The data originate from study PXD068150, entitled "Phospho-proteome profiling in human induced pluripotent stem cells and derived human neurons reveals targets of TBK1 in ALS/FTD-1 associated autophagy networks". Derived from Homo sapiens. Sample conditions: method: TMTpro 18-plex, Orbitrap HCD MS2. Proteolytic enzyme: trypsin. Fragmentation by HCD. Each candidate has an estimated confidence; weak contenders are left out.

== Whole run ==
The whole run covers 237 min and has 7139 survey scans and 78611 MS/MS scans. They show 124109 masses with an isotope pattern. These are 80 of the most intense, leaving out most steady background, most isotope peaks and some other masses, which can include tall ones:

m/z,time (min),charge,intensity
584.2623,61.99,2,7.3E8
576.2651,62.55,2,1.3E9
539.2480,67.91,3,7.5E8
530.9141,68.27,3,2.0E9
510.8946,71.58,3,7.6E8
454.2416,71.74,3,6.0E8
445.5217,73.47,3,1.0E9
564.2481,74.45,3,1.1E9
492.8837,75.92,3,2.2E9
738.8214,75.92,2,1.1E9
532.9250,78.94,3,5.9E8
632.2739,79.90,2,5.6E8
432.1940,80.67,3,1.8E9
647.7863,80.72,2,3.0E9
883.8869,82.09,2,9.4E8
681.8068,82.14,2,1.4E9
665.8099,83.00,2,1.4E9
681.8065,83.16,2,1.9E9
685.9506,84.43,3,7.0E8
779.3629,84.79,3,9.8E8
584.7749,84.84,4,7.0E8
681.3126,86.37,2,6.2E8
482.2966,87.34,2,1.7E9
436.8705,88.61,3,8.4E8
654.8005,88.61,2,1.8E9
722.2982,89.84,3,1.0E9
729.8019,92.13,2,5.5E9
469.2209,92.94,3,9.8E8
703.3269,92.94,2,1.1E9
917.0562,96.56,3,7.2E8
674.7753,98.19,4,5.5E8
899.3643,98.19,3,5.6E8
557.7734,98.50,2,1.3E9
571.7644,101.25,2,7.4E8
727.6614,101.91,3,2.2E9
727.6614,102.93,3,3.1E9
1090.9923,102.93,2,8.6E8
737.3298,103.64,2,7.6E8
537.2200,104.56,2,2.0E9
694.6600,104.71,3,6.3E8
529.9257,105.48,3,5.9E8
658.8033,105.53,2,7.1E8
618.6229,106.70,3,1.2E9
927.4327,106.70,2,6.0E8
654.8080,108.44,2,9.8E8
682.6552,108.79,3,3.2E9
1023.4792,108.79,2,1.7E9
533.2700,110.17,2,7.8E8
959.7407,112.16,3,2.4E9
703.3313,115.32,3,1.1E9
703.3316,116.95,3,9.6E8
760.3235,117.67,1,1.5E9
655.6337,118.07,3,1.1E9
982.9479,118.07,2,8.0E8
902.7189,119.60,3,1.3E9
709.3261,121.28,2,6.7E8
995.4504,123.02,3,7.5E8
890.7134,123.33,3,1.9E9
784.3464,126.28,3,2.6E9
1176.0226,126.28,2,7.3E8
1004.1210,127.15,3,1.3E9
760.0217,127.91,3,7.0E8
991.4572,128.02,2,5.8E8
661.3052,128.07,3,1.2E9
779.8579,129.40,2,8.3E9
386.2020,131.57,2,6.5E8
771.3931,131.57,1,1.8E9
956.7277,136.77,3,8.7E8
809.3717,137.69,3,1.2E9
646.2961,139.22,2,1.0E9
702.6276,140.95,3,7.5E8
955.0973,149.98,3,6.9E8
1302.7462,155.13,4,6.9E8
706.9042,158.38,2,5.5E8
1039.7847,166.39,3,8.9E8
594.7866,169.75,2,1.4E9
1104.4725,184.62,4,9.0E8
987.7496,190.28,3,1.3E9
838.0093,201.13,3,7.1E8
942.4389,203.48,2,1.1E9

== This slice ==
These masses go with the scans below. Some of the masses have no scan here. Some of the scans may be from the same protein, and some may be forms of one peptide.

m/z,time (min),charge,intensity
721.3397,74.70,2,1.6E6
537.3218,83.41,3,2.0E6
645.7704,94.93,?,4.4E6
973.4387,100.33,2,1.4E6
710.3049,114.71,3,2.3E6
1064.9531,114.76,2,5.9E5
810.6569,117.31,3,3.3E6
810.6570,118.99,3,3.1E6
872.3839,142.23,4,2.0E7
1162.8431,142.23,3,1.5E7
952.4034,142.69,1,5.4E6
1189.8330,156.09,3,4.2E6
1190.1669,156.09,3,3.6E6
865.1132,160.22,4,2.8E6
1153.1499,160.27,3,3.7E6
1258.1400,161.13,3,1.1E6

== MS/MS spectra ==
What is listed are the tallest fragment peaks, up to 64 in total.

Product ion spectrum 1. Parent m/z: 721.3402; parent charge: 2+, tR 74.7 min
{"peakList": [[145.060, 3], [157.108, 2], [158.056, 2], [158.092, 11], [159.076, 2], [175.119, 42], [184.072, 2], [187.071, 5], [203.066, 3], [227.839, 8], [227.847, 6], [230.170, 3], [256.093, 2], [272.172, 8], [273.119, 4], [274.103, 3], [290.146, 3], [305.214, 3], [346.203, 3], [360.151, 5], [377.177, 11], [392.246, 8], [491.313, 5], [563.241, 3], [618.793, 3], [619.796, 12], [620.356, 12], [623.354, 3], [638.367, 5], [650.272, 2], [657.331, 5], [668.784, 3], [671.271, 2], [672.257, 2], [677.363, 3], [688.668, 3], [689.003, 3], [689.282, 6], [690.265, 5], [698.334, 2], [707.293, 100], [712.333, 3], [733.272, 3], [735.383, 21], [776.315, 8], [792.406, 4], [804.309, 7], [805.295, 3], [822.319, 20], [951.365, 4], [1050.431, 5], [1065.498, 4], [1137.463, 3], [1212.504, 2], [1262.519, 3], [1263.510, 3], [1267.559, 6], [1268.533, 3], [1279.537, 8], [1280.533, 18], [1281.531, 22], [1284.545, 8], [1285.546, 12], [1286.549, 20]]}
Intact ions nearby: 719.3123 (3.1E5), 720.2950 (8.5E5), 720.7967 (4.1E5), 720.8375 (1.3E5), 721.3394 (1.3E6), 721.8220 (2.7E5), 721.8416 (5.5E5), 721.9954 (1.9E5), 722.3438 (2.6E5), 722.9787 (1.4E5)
Call: [+304.2071]-SVEN[+0.9840]GSGESDR
How sure: 0.99
Assignments: 145.060 is int GS, 157.108 is y1-H2O, 158.092 is y1-NH3, 159.076 is int GE-CO, 175.119 is y1, 187.071 is int GE, 203.066 is int SD, 256.093 is int SGE-H2O, 273.119 is y2-NH3, 274.103 is int SGE, 290.146 is y2, 305.214 is whole tag, 360.151 is y3-NH3, 377.177 is y3, 392.246 is b1, 491.313 is b2, 563.241 is y5, 620.356 is b3, 650.272 is y6, 689.282 is y7-H2O, 690.265 is y7-NH3, 707.293 is y7, 712.333 is parent-H2O++, 735.383 is b4, 792.406 is b5, 804.309 is y8-H2O, 805.295 is y8-NH3, 822.319 is y8, 951.365 is y9, 1050.431 is y10, 1065.498 is b8, 1267.559 is b10

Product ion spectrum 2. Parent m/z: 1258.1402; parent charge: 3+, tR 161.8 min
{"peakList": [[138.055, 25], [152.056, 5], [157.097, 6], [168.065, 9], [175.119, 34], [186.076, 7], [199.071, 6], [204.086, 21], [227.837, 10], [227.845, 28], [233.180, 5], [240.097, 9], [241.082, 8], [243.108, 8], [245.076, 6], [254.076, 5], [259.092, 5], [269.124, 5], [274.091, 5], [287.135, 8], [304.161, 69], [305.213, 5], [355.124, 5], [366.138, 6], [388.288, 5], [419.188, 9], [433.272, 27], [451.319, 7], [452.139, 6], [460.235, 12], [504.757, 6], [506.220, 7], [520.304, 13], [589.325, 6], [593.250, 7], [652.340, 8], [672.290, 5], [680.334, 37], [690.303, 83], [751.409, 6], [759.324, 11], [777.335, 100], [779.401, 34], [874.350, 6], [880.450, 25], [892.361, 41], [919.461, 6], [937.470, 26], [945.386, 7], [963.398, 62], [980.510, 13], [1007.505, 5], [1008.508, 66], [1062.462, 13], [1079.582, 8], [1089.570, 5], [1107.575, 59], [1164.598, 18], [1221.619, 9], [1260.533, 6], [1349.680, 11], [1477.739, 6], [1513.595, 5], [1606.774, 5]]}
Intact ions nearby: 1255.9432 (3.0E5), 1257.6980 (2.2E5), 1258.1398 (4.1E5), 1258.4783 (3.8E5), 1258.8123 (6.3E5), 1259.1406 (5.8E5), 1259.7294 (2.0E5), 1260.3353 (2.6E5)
Call: [+304.2071]-QSC[+57.0215]VTGAVGGQQEDEDS[+79.9663]S[+79.9663]DS[+79.9663]EVADSPSSDER
How sure: 0.90
Assignments: 157.097 is int VG, 175.119 is y1, 243.108 is int GGQ, 245.076 is int ED, 287.135 is y2-NH3, 304.161 is y2, 305.213 is whole tag, 419.188 is y3, 433.272 is b1, 506.220 is y4, 520.304 is b2, 593.250 is y5, 652.340 is a3, 672.290 is y6-H2O, 680.334 is b3, 690.303 is y6, 751.409 is a4, 759.324 is y7-H2O, 777.335 is y7, 779.401 is b4, 874.350 is y8-H2O, 880.450 is b5, 892.361 is y8, 919.461 is b6-H2O, 937.470 is b6, 945.386 is y9-H2O, 963.398 is y9, 980.510 is a7, 1008.508 is b7, 1062.462 is y10, 1079.582 is a8, 1089.570 is b8-H2O, 1107.575 is b8, 1164.598 is b9, 1221.619 is b10, 1260.533 is y12-H3PO4, 1349.680 is b11, 1477.739 is b12, 1606.774 is b13

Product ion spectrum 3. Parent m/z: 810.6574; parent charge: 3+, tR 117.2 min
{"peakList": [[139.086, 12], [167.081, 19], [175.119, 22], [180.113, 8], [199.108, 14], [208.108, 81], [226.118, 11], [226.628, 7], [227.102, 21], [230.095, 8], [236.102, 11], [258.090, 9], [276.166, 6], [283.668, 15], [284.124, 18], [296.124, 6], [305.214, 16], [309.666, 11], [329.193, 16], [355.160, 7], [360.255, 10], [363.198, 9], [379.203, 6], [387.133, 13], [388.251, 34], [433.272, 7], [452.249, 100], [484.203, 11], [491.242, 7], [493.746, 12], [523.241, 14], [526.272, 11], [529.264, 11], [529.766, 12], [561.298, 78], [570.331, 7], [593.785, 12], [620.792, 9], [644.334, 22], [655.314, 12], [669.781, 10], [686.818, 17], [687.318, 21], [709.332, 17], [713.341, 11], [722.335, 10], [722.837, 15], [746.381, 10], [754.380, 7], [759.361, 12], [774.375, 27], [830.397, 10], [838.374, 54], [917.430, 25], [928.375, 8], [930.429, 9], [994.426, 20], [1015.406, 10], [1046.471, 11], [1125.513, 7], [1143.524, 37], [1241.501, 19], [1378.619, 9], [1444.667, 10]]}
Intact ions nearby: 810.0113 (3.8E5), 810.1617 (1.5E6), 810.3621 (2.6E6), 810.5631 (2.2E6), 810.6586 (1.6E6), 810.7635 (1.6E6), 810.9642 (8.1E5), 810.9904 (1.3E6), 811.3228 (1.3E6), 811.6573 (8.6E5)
Call: [+304.2071]-M[+15.9949]PC[+57.0215]ESS[+79.9663]PPESADT[+79.9663]PTSTR
How sure: 0.90
Alternative assignments: [+304.2071]-M[+15.9949]PC[+57.0215]ES[+79.9663]SPPESADT[+79.9663]PTSTR, probability 0.10
Assignments (top candidate): 175.119 is y1, 199.108 is int PT, 227.102 is int PE, 230.095 is int PC[+57.0215]-CO, 258.090 is int PC[+57.0215], 276.166 is y2, 305.214 is whole tag, 363.198 is y3, 387.133 is int PC[+57.0215]E, 452.249 is b1, 561.298 is y5, 620.792 is y12-H3PO4++, 644.334 is y6-H3PO4, 669.781 is y12++, 709.332 is b3, 759.361 is y7-H3PO4, 774.375 is b4-CH4SO, 830.397 is y8-H3PO4, 838.374 is b4, 917.430 is y9-H3PO4, 928.375 is y8, 994.426 is b6-H3PO4, 1015.406 is y9, 1046.471 is y10-H3PO4, 1143.524 is y11-H3PO4, 1241.501 is y11

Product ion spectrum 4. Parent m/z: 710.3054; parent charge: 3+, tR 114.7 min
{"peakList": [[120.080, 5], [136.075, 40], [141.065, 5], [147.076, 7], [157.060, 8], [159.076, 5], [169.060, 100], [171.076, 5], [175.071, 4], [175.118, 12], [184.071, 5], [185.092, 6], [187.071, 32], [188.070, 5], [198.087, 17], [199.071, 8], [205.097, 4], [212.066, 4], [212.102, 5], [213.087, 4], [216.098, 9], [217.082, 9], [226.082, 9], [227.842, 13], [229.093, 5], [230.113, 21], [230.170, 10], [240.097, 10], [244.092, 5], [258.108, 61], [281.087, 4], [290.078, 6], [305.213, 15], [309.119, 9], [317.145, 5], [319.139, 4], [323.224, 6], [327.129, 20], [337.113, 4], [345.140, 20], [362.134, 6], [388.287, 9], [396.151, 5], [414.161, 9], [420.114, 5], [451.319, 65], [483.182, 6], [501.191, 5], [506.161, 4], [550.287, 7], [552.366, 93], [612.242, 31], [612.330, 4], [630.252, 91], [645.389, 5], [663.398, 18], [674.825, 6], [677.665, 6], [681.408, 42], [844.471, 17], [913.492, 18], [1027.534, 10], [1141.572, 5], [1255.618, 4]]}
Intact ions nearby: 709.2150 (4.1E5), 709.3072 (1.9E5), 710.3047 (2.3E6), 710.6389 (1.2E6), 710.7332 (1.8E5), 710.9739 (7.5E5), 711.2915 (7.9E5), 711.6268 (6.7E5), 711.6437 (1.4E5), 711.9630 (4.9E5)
Call: [+42.0106]-SGASSSEQNNNS[+79.9663]YETK[+304.2071]
How sure: 0.98
Assignments: 136.075 is Y immonium, 147.076 is int SS-CO, 157.060 is int SS-H2O, 159.076 is a2, 169.060 is b2-H2O, 175.071 is int SS, 187.071 is b2, 198.087 is int GAS-H2O, 199.071 is int SE-H2O, 216.098 is int GAS, 217.082 is int SE, 229.093 is int NN, 230.113 is a3, 240.097 is b3-H2O, 258.108 is b3, 305.213 is whole tag, 317.145 is a4, 327.129 is b4-H2O, 345.140 is b4, 414.161 is b5-H2O, 451.319 is y1, 501.191 is b6-H2O, 552.366 is y2, 663.398 is y3-H2O, 681.408 is y3, 844.471 is y4, 913.492 is y5-H3PO4, 1027.534 is y6-H3PO4, 1141.572 is y7-H3PO4, 1255.618 is y8-H3PO4

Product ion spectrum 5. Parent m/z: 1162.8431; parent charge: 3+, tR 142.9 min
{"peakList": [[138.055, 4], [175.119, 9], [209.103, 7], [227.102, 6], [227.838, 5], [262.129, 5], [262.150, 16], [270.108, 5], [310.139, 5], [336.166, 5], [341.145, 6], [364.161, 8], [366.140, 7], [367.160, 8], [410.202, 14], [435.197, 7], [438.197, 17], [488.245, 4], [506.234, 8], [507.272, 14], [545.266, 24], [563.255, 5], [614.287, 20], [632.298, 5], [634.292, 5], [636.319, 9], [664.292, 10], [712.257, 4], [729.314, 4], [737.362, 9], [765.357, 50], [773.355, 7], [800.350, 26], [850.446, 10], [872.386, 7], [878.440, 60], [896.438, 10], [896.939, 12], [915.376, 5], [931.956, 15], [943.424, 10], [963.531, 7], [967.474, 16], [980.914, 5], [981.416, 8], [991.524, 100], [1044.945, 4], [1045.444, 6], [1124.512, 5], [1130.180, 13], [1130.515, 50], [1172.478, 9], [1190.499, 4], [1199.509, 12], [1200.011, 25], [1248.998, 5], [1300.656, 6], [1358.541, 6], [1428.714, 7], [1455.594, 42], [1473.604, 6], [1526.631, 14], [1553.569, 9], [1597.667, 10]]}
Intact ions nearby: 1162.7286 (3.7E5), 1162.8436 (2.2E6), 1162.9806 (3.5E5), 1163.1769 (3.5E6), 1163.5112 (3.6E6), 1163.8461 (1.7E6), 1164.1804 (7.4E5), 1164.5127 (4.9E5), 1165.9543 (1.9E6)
Call: [+304.2071]-SDEELLPPDGAPEHAAPGEGAEDADS[+79.9663]GPESR
How sure: 0.99
Assignments: 175.119 is y1, 209.103 is int HA, 227.102 is int PE, 262.150 is y2, 270.108 is int PDG, 310.139 is int PPD, 341.145 is int PDGA, 364.161 is int PEH, 367.160 is int PPDG, 435.197 is int APEH, 438.197 is int PPDGA, 488.245 is y4, 506.234 is int PEHAA, 507.272 is b2, 545.266 is y5, 614.287 is y6-H3PO4, 636.319 is b3, 712.257 is y6, 729.314 is y7-H3PO4, 737.362 is a4, 765.357 is b4, 800.350 is y8-H3PO4, 850.446 is a5, 878.440 is b5, 896.438 is b14++, 896.939 is b14++ iso1, 915.376 is y9-H3PO4, 931.956 is b15++, 963.531 is a6, 967.474 is b16++, 980.914 is y20-H3PO4++, 981.416 is y20-H3PO4++ iso1, 991.524 is b6, 1044.945 is y22-H3PO4++, 1045.444 is y22-H3PO4++ iso1, 1130.180 is parent-H3PO4+++, 1130.515 is parent-H3PO4+++ iso1, 1172.478 is y12-H3PO4, 1199.509 is y25-H3PO4++, 1200.011 is y25-H3PO4++ iso1, 1300.656 is b9, 1358.541 is y14-H3PO4, 1428.714 is b11, 1455.594 is y15-H3PO4, 1526.631 is y16-H3PO4, 1553.569 is y15, 1597.667 is y17-H3PO4

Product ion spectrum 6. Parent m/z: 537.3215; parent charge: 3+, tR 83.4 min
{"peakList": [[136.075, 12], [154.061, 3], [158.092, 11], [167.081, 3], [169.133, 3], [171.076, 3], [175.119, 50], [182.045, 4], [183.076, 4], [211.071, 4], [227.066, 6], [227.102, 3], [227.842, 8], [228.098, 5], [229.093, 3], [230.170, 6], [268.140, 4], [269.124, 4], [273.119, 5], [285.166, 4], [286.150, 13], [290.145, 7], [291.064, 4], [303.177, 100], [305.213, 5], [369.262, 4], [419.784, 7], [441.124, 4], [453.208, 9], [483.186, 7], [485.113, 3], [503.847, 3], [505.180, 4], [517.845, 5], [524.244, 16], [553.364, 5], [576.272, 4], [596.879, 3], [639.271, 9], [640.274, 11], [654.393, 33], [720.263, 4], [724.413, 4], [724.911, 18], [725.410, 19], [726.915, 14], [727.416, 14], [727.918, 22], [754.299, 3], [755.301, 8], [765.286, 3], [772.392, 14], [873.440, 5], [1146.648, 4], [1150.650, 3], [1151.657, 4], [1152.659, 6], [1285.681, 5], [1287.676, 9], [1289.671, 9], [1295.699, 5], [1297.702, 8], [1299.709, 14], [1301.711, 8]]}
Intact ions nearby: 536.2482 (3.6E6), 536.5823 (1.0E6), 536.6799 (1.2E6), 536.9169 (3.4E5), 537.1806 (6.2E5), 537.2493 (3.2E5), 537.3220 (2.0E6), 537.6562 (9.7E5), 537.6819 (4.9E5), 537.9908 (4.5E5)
Call: [+304.2071]-K[+304.2071]TPVASDQR
How sure: 0.99
Assignments: 158.092 is y1-NH3, 175.119 is y1, 285.166 is y2-H2O, 286.150 is y2-NH3, 303.177 is y2, 305.213 is whole tag, 369.262 is b1++, 419.784 is b2++, 517.845 is b4++, 553.364 is b5++, 576.272 is y5, 596.879 is b6++, 654.393 is b7++, 772.392 is y7, 873.440 is y8

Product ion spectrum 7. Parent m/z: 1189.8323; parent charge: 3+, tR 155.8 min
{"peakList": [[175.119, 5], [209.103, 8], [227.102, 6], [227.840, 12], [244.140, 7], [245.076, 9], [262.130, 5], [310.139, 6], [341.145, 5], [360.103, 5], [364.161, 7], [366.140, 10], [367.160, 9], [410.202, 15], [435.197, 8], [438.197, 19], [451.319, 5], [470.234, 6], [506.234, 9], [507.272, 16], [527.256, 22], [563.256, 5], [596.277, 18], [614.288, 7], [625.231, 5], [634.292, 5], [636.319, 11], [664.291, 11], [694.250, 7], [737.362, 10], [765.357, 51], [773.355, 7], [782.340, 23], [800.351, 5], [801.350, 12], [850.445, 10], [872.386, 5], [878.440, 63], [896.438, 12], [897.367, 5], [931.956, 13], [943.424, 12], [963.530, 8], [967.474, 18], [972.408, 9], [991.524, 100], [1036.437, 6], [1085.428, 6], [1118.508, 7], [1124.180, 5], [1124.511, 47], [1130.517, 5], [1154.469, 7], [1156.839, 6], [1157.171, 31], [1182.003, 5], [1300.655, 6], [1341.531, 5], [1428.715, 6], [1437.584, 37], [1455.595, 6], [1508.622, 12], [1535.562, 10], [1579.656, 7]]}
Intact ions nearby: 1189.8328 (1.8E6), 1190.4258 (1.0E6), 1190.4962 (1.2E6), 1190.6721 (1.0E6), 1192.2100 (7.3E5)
Call: [+304.2071]-SDEELLPPDGAPEHAAPGEGAEDADS[+79.9663]GPES[+79.9663]R picked at isotope +1
How sure: 0.99
Assignments: 175.119 is y1, 209.103 is int HA, 227.102 is int PE, 244.140 is y2-H3PO4, 245.076 is int DE, 310.139 is int PPD, 341.145 is int PDGA, 364.161 is int PEH, 367.160 is int PPDG, 435.197 is int APEH, 438.197 is int PPDGA, 470.234 is y4-H3PO4, 506.234 is int PEHAA, 507.272 is b2, 527.256 is y5-H3PO4, 625.231 is y5, 636.319 is b3, 694.250 is y6-H3PO4, 737.362 is a4, 765.357 is b4, 850.445 is a5, 878.440 is b5, 896.438 is b14++, 931.956 is b15++, 963.530 is a6, 967.474 is b16++, 991.524 is b6, 1156.839 is parent-H3PO4+++, 1157.171 is parent-H3PO4+++ iso1, 1300.655 is b9, 1428.715 is b11, 1535.562 is y15-H3PO4

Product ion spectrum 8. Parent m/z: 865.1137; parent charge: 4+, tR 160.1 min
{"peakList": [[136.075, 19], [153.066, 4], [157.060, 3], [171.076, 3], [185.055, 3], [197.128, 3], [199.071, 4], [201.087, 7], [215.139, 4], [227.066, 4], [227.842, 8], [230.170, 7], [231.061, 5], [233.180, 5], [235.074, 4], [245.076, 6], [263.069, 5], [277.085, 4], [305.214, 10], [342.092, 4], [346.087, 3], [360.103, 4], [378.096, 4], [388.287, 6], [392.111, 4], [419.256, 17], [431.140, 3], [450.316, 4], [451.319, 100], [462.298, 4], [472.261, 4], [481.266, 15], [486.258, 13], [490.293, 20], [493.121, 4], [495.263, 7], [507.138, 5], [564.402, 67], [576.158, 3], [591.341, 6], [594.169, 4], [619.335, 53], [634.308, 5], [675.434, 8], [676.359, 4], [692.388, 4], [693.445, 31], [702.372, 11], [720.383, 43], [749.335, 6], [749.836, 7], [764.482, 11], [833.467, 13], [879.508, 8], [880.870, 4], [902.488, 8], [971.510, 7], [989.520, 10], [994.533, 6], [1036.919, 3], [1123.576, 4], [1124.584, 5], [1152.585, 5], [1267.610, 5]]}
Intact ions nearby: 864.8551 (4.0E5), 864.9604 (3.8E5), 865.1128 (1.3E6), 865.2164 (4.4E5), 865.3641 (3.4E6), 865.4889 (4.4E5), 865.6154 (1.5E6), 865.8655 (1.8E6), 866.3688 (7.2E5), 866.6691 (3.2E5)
Call: [+304.2071]-NAETLS[+79.9663]SYDDDM[+15.9949]DENSM[+15.9949]EDDAELK[+304.2071]
How sure: 0.75
Alternative assignments: [+304.2071]-NAETLSS[+79.9663]YDDDM[+15.9949]DENSM[+15.9949]EDDAELK[+304.2071], probability 0.20
Assignments (top candidate): 136.075 is Y immonium, 197.128 is int TL-H2O, 201.087 is int AE, 215.139 is int TL, 227.066 is int DE-H2O, 231.061 is int DD, 235.074 is int SM[+15.9949], 245.076 is int DE, 263.069 is int DM[+15.9949], 277.085 is int M[+15.9949]E, 305.214 is whole tag, 342.092 is int EDD-H2O, 346.087 is int DDD, 360.103 is int EDD, 378.096 is int DDM[+15.9949], 392.111 is int M[+15.9949]DE, 419.256 is b1, 431.140 is int EDDA, 451.319 is y1, 462.298 is a2, 490.293 is b2, 493.121 is int DDDM[+15.9949], 507.138 is int DM[+15.9949]DE, 564.402 is y2, 591.341 is a3, 619.335 is b3, 675.434 is y3-H2O, 692.388 is a4, 693.445 is y3, 702.372 is b4-H2O, 720.383 is b4, 764.482 is y4, 833.467 is b5, 879.508 is y5, 902.488 is b6-H3PO4, 989.520 is b7-H3PO4, 994.533 is y6, 1123.576 is y7, 1124.584 is y7 iso1, 1152.585 is b8-H3PO4, 1267.610 is b9-H3PO4

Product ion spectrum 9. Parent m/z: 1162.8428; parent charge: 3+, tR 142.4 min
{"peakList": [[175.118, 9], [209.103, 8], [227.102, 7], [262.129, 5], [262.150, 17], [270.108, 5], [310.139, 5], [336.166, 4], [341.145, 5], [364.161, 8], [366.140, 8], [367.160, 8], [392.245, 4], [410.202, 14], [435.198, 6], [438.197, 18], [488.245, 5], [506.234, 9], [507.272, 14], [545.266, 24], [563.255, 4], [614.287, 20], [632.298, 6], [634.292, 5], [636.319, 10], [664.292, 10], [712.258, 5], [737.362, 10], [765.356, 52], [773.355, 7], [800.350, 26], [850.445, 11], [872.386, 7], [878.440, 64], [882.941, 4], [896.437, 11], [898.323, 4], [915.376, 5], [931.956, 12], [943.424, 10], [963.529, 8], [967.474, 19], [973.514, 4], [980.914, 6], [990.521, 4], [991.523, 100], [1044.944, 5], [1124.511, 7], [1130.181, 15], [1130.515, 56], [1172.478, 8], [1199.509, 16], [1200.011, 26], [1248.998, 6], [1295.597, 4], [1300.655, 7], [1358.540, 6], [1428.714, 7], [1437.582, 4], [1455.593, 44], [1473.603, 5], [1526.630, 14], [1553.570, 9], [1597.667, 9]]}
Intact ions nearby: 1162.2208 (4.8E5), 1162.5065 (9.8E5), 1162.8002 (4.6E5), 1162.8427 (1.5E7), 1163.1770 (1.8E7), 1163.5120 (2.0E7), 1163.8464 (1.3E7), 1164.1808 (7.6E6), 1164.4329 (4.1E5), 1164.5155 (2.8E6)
The same precursor as scan 5. The peaks in common include that scan's b15++, b16++, y1, y2, y4, y5, y6 and y15.
Call: [+304.2071]-SDEELLPPDGAPEHAAPGEGAEDADS[+79.9663]GPESR
How sure: 0.99
Assignments: 175.118 is y1, 209.103 is int HA, 227.102 is int PE, 262.150 is y2, 270.108 is int PDG, 310.139 is int PPD, 341.145 is int PDGA, 364.161 is int PEH, 367.160 is int PPDG, 392.245 is b1, 435.198 is int APEH, 438.197 is int PPDGA, 488.245 is y4, 506.234 is int PEHAA, 507.272 is b2, 545.266 is y5, 614.287 is y6-H3PO4, 636.319 is b3, 712.258 is y6, 737.362 is a4, 765.356 is b4, 800.350 is y8-H3PO4, 850.445 is a5, 878.440 is b5, 896.437 is b14++, 898.323 is y8, 915.376 is y9-H3PO4, 931.956 is b15++, 963.529 is a6, 967.474 is b16++, 973.514 is b6-H2O, 980.914 is y20-H3PO4++, 991.523 is b6, 1044.944 is y22-H3PO4++, 1130.181 is parent-H3PO4+++, 1130.515 is parent-H3PO4+++ iso1, 1172.478 is y12-H3PO4, 1199.509 is y25-H3PO4++, 1200.011 is y25-H3PO4++ iso1, 1300.655 is b9, 1358.540 is y14-H3PO4, 1428.714 is b11, 1455.593 is y15-H3PO4, 1526.630 is y16-H3PO4, 1553.570 is y15, 1597.667 is y17-H3PO4

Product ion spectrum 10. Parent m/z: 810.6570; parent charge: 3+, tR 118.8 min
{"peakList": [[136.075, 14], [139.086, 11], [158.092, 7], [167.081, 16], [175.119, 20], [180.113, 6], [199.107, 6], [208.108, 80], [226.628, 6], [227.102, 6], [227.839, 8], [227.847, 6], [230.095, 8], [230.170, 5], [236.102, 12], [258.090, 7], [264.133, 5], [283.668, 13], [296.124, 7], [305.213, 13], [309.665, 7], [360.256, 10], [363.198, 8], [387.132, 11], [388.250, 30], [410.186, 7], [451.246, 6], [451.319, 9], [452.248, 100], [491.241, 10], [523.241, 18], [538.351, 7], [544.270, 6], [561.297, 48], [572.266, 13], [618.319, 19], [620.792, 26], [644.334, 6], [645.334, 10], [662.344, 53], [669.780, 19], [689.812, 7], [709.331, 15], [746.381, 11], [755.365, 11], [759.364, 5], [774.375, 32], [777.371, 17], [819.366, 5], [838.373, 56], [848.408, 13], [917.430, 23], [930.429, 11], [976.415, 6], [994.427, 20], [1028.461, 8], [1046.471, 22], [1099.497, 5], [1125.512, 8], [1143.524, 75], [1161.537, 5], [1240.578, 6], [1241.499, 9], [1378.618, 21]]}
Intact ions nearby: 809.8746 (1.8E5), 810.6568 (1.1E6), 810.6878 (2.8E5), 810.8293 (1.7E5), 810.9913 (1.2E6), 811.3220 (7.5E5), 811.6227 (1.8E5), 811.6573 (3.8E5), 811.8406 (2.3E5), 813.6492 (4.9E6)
The same precursor as scan 3, but 2 min later. A modification may sit on another residue here, which would move the fragments between the two sites. The peaks in common include that scan's b1, b3, b4, y1, y3, y5, y11 and y12++.
Call: [+304.2071]-M[+15.9949]PC[+57.0215]ESS[+79.9663]PPES[+79.9663]ADTPTSTR
How sure: 0.90
Alternative assignments: [+304.2071]-M[+15.9949]PC[+57.0215]ES[+79.9663]SPPES[+79.9663]ADTPTSTR, probability 0.10
Assignments (top candidate): 158.092 is y1-NH3, 175.119 is y1, 199.107 is int TP, 227.102 is int PE, 230.095 is int PC[+57.0215]-CO, 258.090 is int PC[+57.0215], 305.213 is whole tag, 363.198 is y3, 387.132 is int PC[+57.0215]E, 452.248 is b1, 544.270 is y5-NH3, 561.297 is y5, 572.266 is y11-H3PO4++, 620.792 is y12-H3PO4++, 644.334 is y6-H2O, 645.334 is b3-CH4SO, 662.344 is y6, 669.780 is y12++, 709.331 is b3, 759.364 is y7-H2O, 774.375 is b4-CH4SO, 777.371 is y7, 838.373 is b4, 848.408 is y8, 917.430 is y9-H3PO4, 994.427 is b6-H3PO4, 1046.471 is y10-H3PO4, 1143.524 is y11-H3PO4, 1240.578 is y12-H3PO4, 1241.499 is y11

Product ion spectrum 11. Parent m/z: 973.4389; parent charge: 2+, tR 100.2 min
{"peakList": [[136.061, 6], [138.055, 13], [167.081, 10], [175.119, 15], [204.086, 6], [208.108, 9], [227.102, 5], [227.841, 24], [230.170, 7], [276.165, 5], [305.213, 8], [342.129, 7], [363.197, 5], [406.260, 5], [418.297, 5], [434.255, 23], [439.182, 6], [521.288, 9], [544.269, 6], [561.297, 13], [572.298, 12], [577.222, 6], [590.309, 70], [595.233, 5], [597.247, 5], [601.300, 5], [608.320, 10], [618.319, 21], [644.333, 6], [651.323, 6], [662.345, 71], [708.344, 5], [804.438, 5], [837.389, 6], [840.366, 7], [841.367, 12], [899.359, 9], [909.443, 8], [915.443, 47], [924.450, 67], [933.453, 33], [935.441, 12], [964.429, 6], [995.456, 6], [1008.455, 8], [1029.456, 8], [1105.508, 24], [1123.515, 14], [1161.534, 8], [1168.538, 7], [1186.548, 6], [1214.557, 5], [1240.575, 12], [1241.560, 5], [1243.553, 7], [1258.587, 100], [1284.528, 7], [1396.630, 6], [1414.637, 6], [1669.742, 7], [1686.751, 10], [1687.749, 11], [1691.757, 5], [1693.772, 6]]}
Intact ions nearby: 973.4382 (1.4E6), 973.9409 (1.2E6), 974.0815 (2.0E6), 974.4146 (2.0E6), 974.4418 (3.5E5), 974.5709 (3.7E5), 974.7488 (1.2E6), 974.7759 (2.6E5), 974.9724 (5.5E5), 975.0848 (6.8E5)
Against scan 10, this peptide measures about 484.09 Da lighter. Recurring here: that scan's y1, y3, y5 and y6.
Call: [+304.2071]-ESS[+79.9663]PPESADTPTSTR
How sure: 0.99
Assignments: 175.119 is y1, 227.102 is int PE, 276.165 is y2, 305.213 is whole tag, 363.197 is y3, 406.260 is a1, 434.255 is b1, 521.288 is b2, 544.269 is y5-NH3, 561.297 is y5, 590.309 is b3-H3PO4, 597.247 is int PPESAD, 644.333 is y6-H2O, 662.345 is y6, 924.450 is parent-H3PO4++, 935.441 is y9, 964.429 is parent-H2O++, 1161.534 is y11, 1186.548 is b9-H3PO4, 1240.575 is y12-H2O, 1241.560 is y12-NH3, 1258.587 is y12, 1284.528 is b9, 1414.637 is y14-H3PO4

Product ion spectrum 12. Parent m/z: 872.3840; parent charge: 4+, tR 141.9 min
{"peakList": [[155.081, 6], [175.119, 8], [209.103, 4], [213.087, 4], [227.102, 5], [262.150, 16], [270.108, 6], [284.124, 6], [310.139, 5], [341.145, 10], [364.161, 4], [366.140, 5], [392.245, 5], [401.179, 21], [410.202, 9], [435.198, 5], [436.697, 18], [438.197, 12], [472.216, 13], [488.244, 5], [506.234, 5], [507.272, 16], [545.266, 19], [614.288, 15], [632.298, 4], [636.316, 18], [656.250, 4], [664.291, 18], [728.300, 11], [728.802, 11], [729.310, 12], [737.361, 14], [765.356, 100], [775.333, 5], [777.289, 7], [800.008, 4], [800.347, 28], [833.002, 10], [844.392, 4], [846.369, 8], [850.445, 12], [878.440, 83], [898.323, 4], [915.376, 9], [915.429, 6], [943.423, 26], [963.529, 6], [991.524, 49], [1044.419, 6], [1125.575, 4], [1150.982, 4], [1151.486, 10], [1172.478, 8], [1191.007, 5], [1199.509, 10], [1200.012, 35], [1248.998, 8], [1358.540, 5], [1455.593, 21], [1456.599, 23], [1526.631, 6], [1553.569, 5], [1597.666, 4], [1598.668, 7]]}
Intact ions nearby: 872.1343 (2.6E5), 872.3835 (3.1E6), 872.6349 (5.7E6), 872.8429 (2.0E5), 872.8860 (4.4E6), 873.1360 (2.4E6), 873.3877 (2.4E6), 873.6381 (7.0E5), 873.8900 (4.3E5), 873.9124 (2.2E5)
The same neutral mass as scan 9, in a different charge state. The peaks in common include that scan's b5, b6, y1, y2, y4, y5, y8 and y15.
Call: [+304.2071]-SDEELLPPDGAPEHAAPGEGAEDADS[+79.9663]GPESR
How sure: 0.99
Assignments: 155.081 is int PG, 175.119 is y1, 209.103 is int HA, 213.087 is int PD, 227.102 is int PE, 262.150 is y2, 270.108 is int PDG, 284.124 is int PGE, 310.139 is int PPD, 341.145 is int PDGA, 364.161 is int PEH, 392.245 is b1, 435.198 is int APEH, 438.197 is int PPDGA, 488.244 is y4, 506.234 is int PEHAA, 507.272 is b2, 545.266 is y5, 614.288 is y6-H3PO4, 636.316 is b3, 728.300 is y15-H3PO4++, 728.802 is y15-H3PO4++ iso1, 729.310 is y7-H3PO4, 737.361 is a4, 765.356 is b4, 777.289 is y15++, 800.347 is y8-H3PO4, 850.445 is a5, 878.440 is b5, 898.323 is y8, 915.376 is y9-H3PO4, 963.529 is a6, 991.524 is b6, 1044.419 is y10-H3PO4, 1150.982 is y24-H3PO4++, 1151.486 is y24-H3PO4++ iso1, 1172.478 is y12-H3PO4, 1199.509 is y25-H3PO4++, 1358.540 is y14-H3PO4, 1455.593 is y15-H3PO4, 1456.599 is y15-H3PO4 iso1, 1526.631 is y16-H3PO4, 1553.569 is y15, 1597.666 is y17-H3PO4, 1598.668 is y17-H3PO4 iso1

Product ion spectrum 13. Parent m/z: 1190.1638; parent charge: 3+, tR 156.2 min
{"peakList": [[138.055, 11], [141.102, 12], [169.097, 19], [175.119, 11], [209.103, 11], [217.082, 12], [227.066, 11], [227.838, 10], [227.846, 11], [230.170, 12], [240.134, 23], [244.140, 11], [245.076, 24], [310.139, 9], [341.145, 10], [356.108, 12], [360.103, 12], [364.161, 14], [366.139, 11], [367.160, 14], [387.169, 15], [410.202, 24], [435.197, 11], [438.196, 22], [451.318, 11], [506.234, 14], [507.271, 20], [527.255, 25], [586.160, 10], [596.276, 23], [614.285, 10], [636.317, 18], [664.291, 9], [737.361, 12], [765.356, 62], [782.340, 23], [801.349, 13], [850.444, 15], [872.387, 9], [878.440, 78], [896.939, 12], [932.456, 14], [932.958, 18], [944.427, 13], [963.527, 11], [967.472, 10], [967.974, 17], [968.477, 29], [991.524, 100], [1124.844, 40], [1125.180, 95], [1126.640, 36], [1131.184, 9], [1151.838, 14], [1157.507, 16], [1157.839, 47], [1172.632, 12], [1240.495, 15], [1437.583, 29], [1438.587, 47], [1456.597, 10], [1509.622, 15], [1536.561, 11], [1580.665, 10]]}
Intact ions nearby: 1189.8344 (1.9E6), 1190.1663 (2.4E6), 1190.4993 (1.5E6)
Call: [+304.2071]-SDEELLPPDGAPEHAAPGEGAEDADS[+79.9663]GPES[+79.9663]R picked at isotope +2
How sure: 0.90
Assignments: 175.119 is y1, 240.134 is int AAP, 244.140 is y2-H3PO4, 310.139 is int PPD, 341.145 is int PDGA, 364.161 is int PEH, 367.160 is int PPDG, 435.197 is int APEH, 438.196 is int PPDGA, 506.234 is int PEHAA, 507.271 is b2, 527.255 is y5-H3PO4, 636.317 is b3, 737.361 is a4, 765.356 is b4, 850.444 is a5, 878.440 is b5, 963.527 is a6, 967.472 is b16++, 967.974 is b16++ iso1, 968.477 is b16++ iso2, 991.524 is b6

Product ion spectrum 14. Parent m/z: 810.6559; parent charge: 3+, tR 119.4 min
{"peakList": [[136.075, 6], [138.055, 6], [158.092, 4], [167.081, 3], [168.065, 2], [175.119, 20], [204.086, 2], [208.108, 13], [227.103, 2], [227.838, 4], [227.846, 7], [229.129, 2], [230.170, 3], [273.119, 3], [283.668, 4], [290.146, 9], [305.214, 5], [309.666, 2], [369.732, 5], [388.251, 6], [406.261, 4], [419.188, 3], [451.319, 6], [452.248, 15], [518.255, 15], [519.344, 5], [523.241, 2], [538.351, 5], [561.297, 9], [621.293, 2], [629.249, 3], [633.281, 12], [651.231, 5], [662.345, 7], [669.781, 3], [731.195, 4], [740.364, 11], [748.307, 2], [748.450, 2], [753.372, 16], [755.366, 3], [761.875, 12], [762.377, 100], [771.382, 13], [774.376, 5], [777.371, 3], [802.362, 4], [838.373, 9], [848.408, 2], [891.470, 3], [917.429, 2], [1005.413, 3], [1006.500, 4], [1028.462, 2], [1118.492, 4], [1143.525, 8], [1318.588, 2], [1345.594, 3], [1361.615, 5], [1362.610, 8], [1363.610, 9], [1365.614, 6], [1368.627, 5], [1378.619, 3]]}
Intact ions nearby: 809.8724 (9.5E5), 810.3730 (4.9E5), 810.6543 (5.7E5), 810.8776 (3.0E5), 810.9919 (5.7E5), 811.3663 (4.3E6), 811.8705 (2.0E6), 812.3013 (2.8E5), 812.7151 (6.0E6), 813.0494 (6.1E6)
The same precursor as scan 10. The peaks in common include scan 10's b1, b4, y1, y5, y6, y7, y8 and y12++.
Call: [+304.2071]-M[+15.9949]PC[+57.0215]ESS[+79.9663]PPES[+79.9663]ADTPTSTR
How sure: 0.75
Alternative assignments: [+304.2071]-M[+15.9949]PC[+57.0215]ES[+79.9663]SPPES[+79.9663]ADTPTSTR, probability 0.20
Assignments (top candidate): 158.092 is y1-NH3, 175.119 is y1, 305.214 is whole tag, 452.248 is b1, 561.297 is y5, 662.345 is y6, 669.781 is y12++, 774.376 is b4-CH4SO, 777.371 is y7, 838.373 is b4, 848.408 is y8, 917.429 is y9-H3PO4, 1143.525 is y11-H3PO4

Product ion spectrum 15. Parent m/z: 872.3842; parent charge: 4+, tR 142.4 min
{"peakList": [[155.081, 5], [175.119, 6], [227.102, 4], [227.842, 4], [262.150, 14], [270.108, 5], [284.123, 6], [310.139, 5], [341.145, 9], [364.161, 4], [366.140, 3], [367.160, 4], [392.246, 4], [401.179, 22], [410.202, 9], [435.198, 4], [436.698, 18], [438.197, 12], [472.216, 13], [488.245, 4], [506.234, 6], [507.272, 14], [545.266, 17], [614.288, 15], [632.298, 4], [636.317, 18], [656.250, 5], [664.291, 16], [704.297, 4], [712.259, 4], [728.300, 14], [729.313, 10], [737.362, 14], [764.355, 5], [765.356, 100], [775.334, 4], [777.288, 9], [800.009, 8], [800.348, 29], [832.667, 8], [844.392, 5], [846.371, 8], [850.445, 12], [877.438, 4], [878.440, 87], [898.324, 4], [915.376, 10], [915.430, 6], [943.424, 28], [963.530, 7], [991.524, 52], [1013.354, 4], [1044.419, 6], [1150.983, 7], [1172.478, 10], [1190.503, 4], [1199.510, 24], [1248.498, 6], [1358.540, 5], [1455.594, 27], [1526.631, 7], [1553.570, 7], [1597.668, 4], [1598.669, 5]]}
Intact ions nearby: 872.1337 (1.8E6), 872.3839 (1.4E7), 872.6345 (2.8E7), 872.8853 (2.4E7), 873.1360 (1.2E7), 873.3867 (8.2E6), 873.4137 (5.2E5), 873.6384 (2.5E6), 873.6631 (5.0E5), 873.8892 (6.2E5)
The same neutral mass as scan 5, at another charge and at about the same time. The peaks in common include scan 5's b5, b6, y1, y2, y4, y5, y6 and y15.
Call: [+304.2071]-SDEELLPPDGAPEHAAPGEGAEDADS[+79.9663]GPESR
How sure: 0.99
Assignments: 155.081 is int PG, 175.119 is y1, 227.102 is int PE, 262.150 is y2, 270.108 is int PDG, 284.123 is int PGE, 310.139 is int PPD, 341.145 is int PDGA, 364.161 is int PEH, 367.160 is int PPDG, 392.246 is b1, 435.198 is int APEH, 438.197 is int PPDGA, 488.245 is y4, 506.234 is int PEHAA, 507.272 is b2, 545.266 is y5, 614.288 is y6-H3PO4, 636.317 is b3, 712.259 is y6, 728.300 is y15-H3PO4++, 729.313 is y7-H3PO4, 737.362 is a4, 765.356 is b4, 777.288 is y15++, 800.348 is y8-H3PO4, 832.667 is y25+++, 850.445 is a5, 878.440 is b5, 898.324 is y8, 915.376 is y9-H3PO4, 963.530 is a6, 991.524 is b6, 1013.354 is y9, 1044.419 is y10-H3PO4, 1150.983 is y24-H3PO4++, 1172.478 is y12-H3PO4, 1199.510 is y25-H3PO4++, 1248.498 is y25++, 1358.540 is y14-H3PO4, 1455.594 is y15-H3PO4, 1526.631 is y16-H3PO4, 1553.570 is y15, 1597.668 is y17-H3PO4, 1598.669 is y17-H3PO4 iso1

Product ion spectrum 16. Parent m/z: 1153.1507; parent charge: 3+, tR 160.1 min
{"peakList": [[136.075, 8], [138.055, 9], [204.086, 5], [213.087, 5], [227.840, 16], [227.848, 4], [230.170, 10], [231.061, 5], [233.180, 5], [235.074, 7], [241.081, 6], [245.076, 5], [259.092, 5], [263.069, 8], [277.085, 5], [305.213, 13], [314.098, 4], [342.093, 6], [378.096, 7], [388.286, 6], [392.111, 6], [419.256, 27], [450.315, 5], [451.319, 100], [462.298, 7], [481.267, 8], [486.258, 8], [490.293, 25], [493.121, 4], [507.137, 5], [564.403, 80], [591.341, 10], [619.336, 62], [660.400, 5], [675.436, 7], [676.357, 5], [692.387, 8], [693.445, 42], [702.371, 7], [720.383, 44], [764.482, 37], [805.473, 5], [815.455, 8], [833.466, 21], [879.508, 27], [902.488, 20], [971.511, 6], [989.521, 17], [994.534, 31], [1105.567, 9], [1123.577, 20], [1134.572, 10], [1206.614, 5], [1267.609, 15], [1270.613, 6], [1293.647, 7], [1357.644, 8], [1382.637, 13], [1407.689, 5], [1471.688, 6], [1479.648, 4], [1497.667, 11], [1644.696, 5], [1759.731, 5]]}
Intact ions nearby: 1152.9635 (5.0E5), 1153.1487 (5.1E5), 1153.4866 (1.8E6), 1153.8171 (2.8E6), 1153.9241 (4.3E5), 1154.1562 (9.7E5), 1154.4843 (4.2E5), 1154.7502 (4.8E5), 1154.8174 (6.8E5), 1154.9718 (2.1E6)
Call: [+304.2071]-NAETLS[+79.9663]SYDDDM[+15.9949]DENSM[+15.9949]EDDAELK[+304.2071]
How sure: 0.70
Alternative assignments: [+304.2071]-NAETLSS[+79.9663]YDDDM[+15.9949]DENSM[+15.9949]EDDAELK[+304.2071], probability 0.25
Assignments (top candidate): 136.075 is Y immonium, 231.061 is int DD, 235.074 is int SM[+15.9949], 245.076 is int DE, 263.069 is int DM[+15.9949], 277.085 is int M[+15.9949]E, 305.213 is whole tag, 378.096 is int DDM[+15.9949], 392.111 is int M[+15.9949]DE, 419.256 is b1, 451.319 is y1, 462.298 is a2, 490.293 is b2, 493.121 is int DDDM[+15.9949], 507.137 is int DM[+15.9949]DE, 564.403 is y2, 591.341 is a3, 619.336 is b3, 675.436 is y3-H2O, 692.387 is a4, 693.445 is y3, 702.371 is b4-H2O, 720.383 is b4, 764.482 is y4, 805.473 is a5, 815.455 is b5-H2O, 833.466 is b5, 879.508 is y5, 902.488 is b6-H3PO4, 989.521 is b7-H3PO4, 994.534 is y6, 1105.567 is y7-H2O, 1123.577 is y7, 1206.614 is y8-CH4SO, 1267.609 is b9-H3PO4, 1270.613 is y8, 1293.647 is y9-CH4SO, 1357.644 is y9, 1382.637 is b10-H3PO4, 1407.689 is y10-CH4SO, 1471.688 is y10, 1497.667 is b11-H3PO4, 1644.696 is b12-H3PO4, 1759.731 is b13-H3PO4

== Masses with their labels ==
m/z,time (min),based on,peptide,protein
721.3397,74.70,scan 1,[+304.2071]-SVEN[+0.9840]GSGESDR,SALL3
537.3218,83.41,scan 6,[+304.2071]-K[+304.2071]TPVASDQR,MKI67
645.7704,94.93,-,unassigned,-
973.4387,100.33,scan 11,[+304.2071]-ESS[+79.9663]PPESADTPTSTR,MKI67
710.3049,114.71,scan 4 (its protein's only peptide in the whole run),[+42.0106]-SGASSSEQNNNS[+79.9663]YETK[+304.2071],PFKFB2 (rests on one peptide)
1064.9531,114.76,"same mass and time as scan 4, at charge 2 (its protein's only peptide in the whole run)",[+42.0106]-SGASSSEQNNNS[+79.9663]YETK[+304.2071],PFKFB2 (rests on one peptide)
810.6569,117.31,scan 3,[+304.2071]-M[+15.9949]PC[+57.0215]ESS[+79.9663]PPESADT[+79.9663]PTSTR (site uncertain),MKI67
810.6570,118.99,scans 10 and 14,[+304.2071]-M[+15.9949]PC[+57.0215]ESS[+79.9663]PPES[+79.9663]ADTPTSTR (site uncertain),MKI67
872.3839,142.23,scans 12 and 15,[+304.2071]-SDEELLPPDGAPEHAAPGEGAEDADS[+79.9663]GPESR,SALL3
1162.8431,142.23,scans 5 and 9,[+304.2071]-SDEELLPPDGAPEHAAPGEGAEDADS[+79.9663]GPESR,SALL3
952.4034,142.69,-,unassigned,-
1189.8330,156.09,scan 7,[+304.2071]-SDEELLPPDGAPEHAAPGEGAEDADS[+79.9663]GPES[+79.9663]R picked at isotope +1,SALL3
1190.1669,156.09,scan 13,[+304.2071]-SDEELLPPDGAPEHAAPGEGAEDADS[+79.9663]GPES[+79.9663]R picked at isotope +2,SALL3
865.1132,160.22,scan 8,[+304.2071]-NAETLS[+79.9663]SYDDDM[+15.9949]DENSM[+15.9949]EDDAELK[+304.2071] (site uncertain),SALL3
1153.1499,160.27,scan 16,[+304.2071]-NAETLS[+79.9663]SYDDDM[+15.9949]DENSM[+15.9949]EDDAELK[+304.2071] (site uncertain),SALL3
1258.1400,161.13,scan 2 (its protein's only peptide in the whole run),[+304.2071]-QSC[+57.0215]VTGAVGGQQEDEDS[+79.9663]S[+79.9663]DS[+79.9663]EVADSPSSDER,CLSTN3 (rests on one peptide)

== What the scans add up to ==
- Scans 1, 5, 7, 8, 9, 12, 13, 15 and 16: 3 peptides of Sal-like protein 3 (SALL3, Q9BXA9). These scans cover residues 14-44, 789-812 and 864-874 of its 1300 residues.
- Scans 3, 6, 10, 11 and 14: 3 peptides of Proliferation marker protein Ki-67 (MKI67, P46013). These scans cover residues 587-595 and 1371-1388 of its 3256 residues.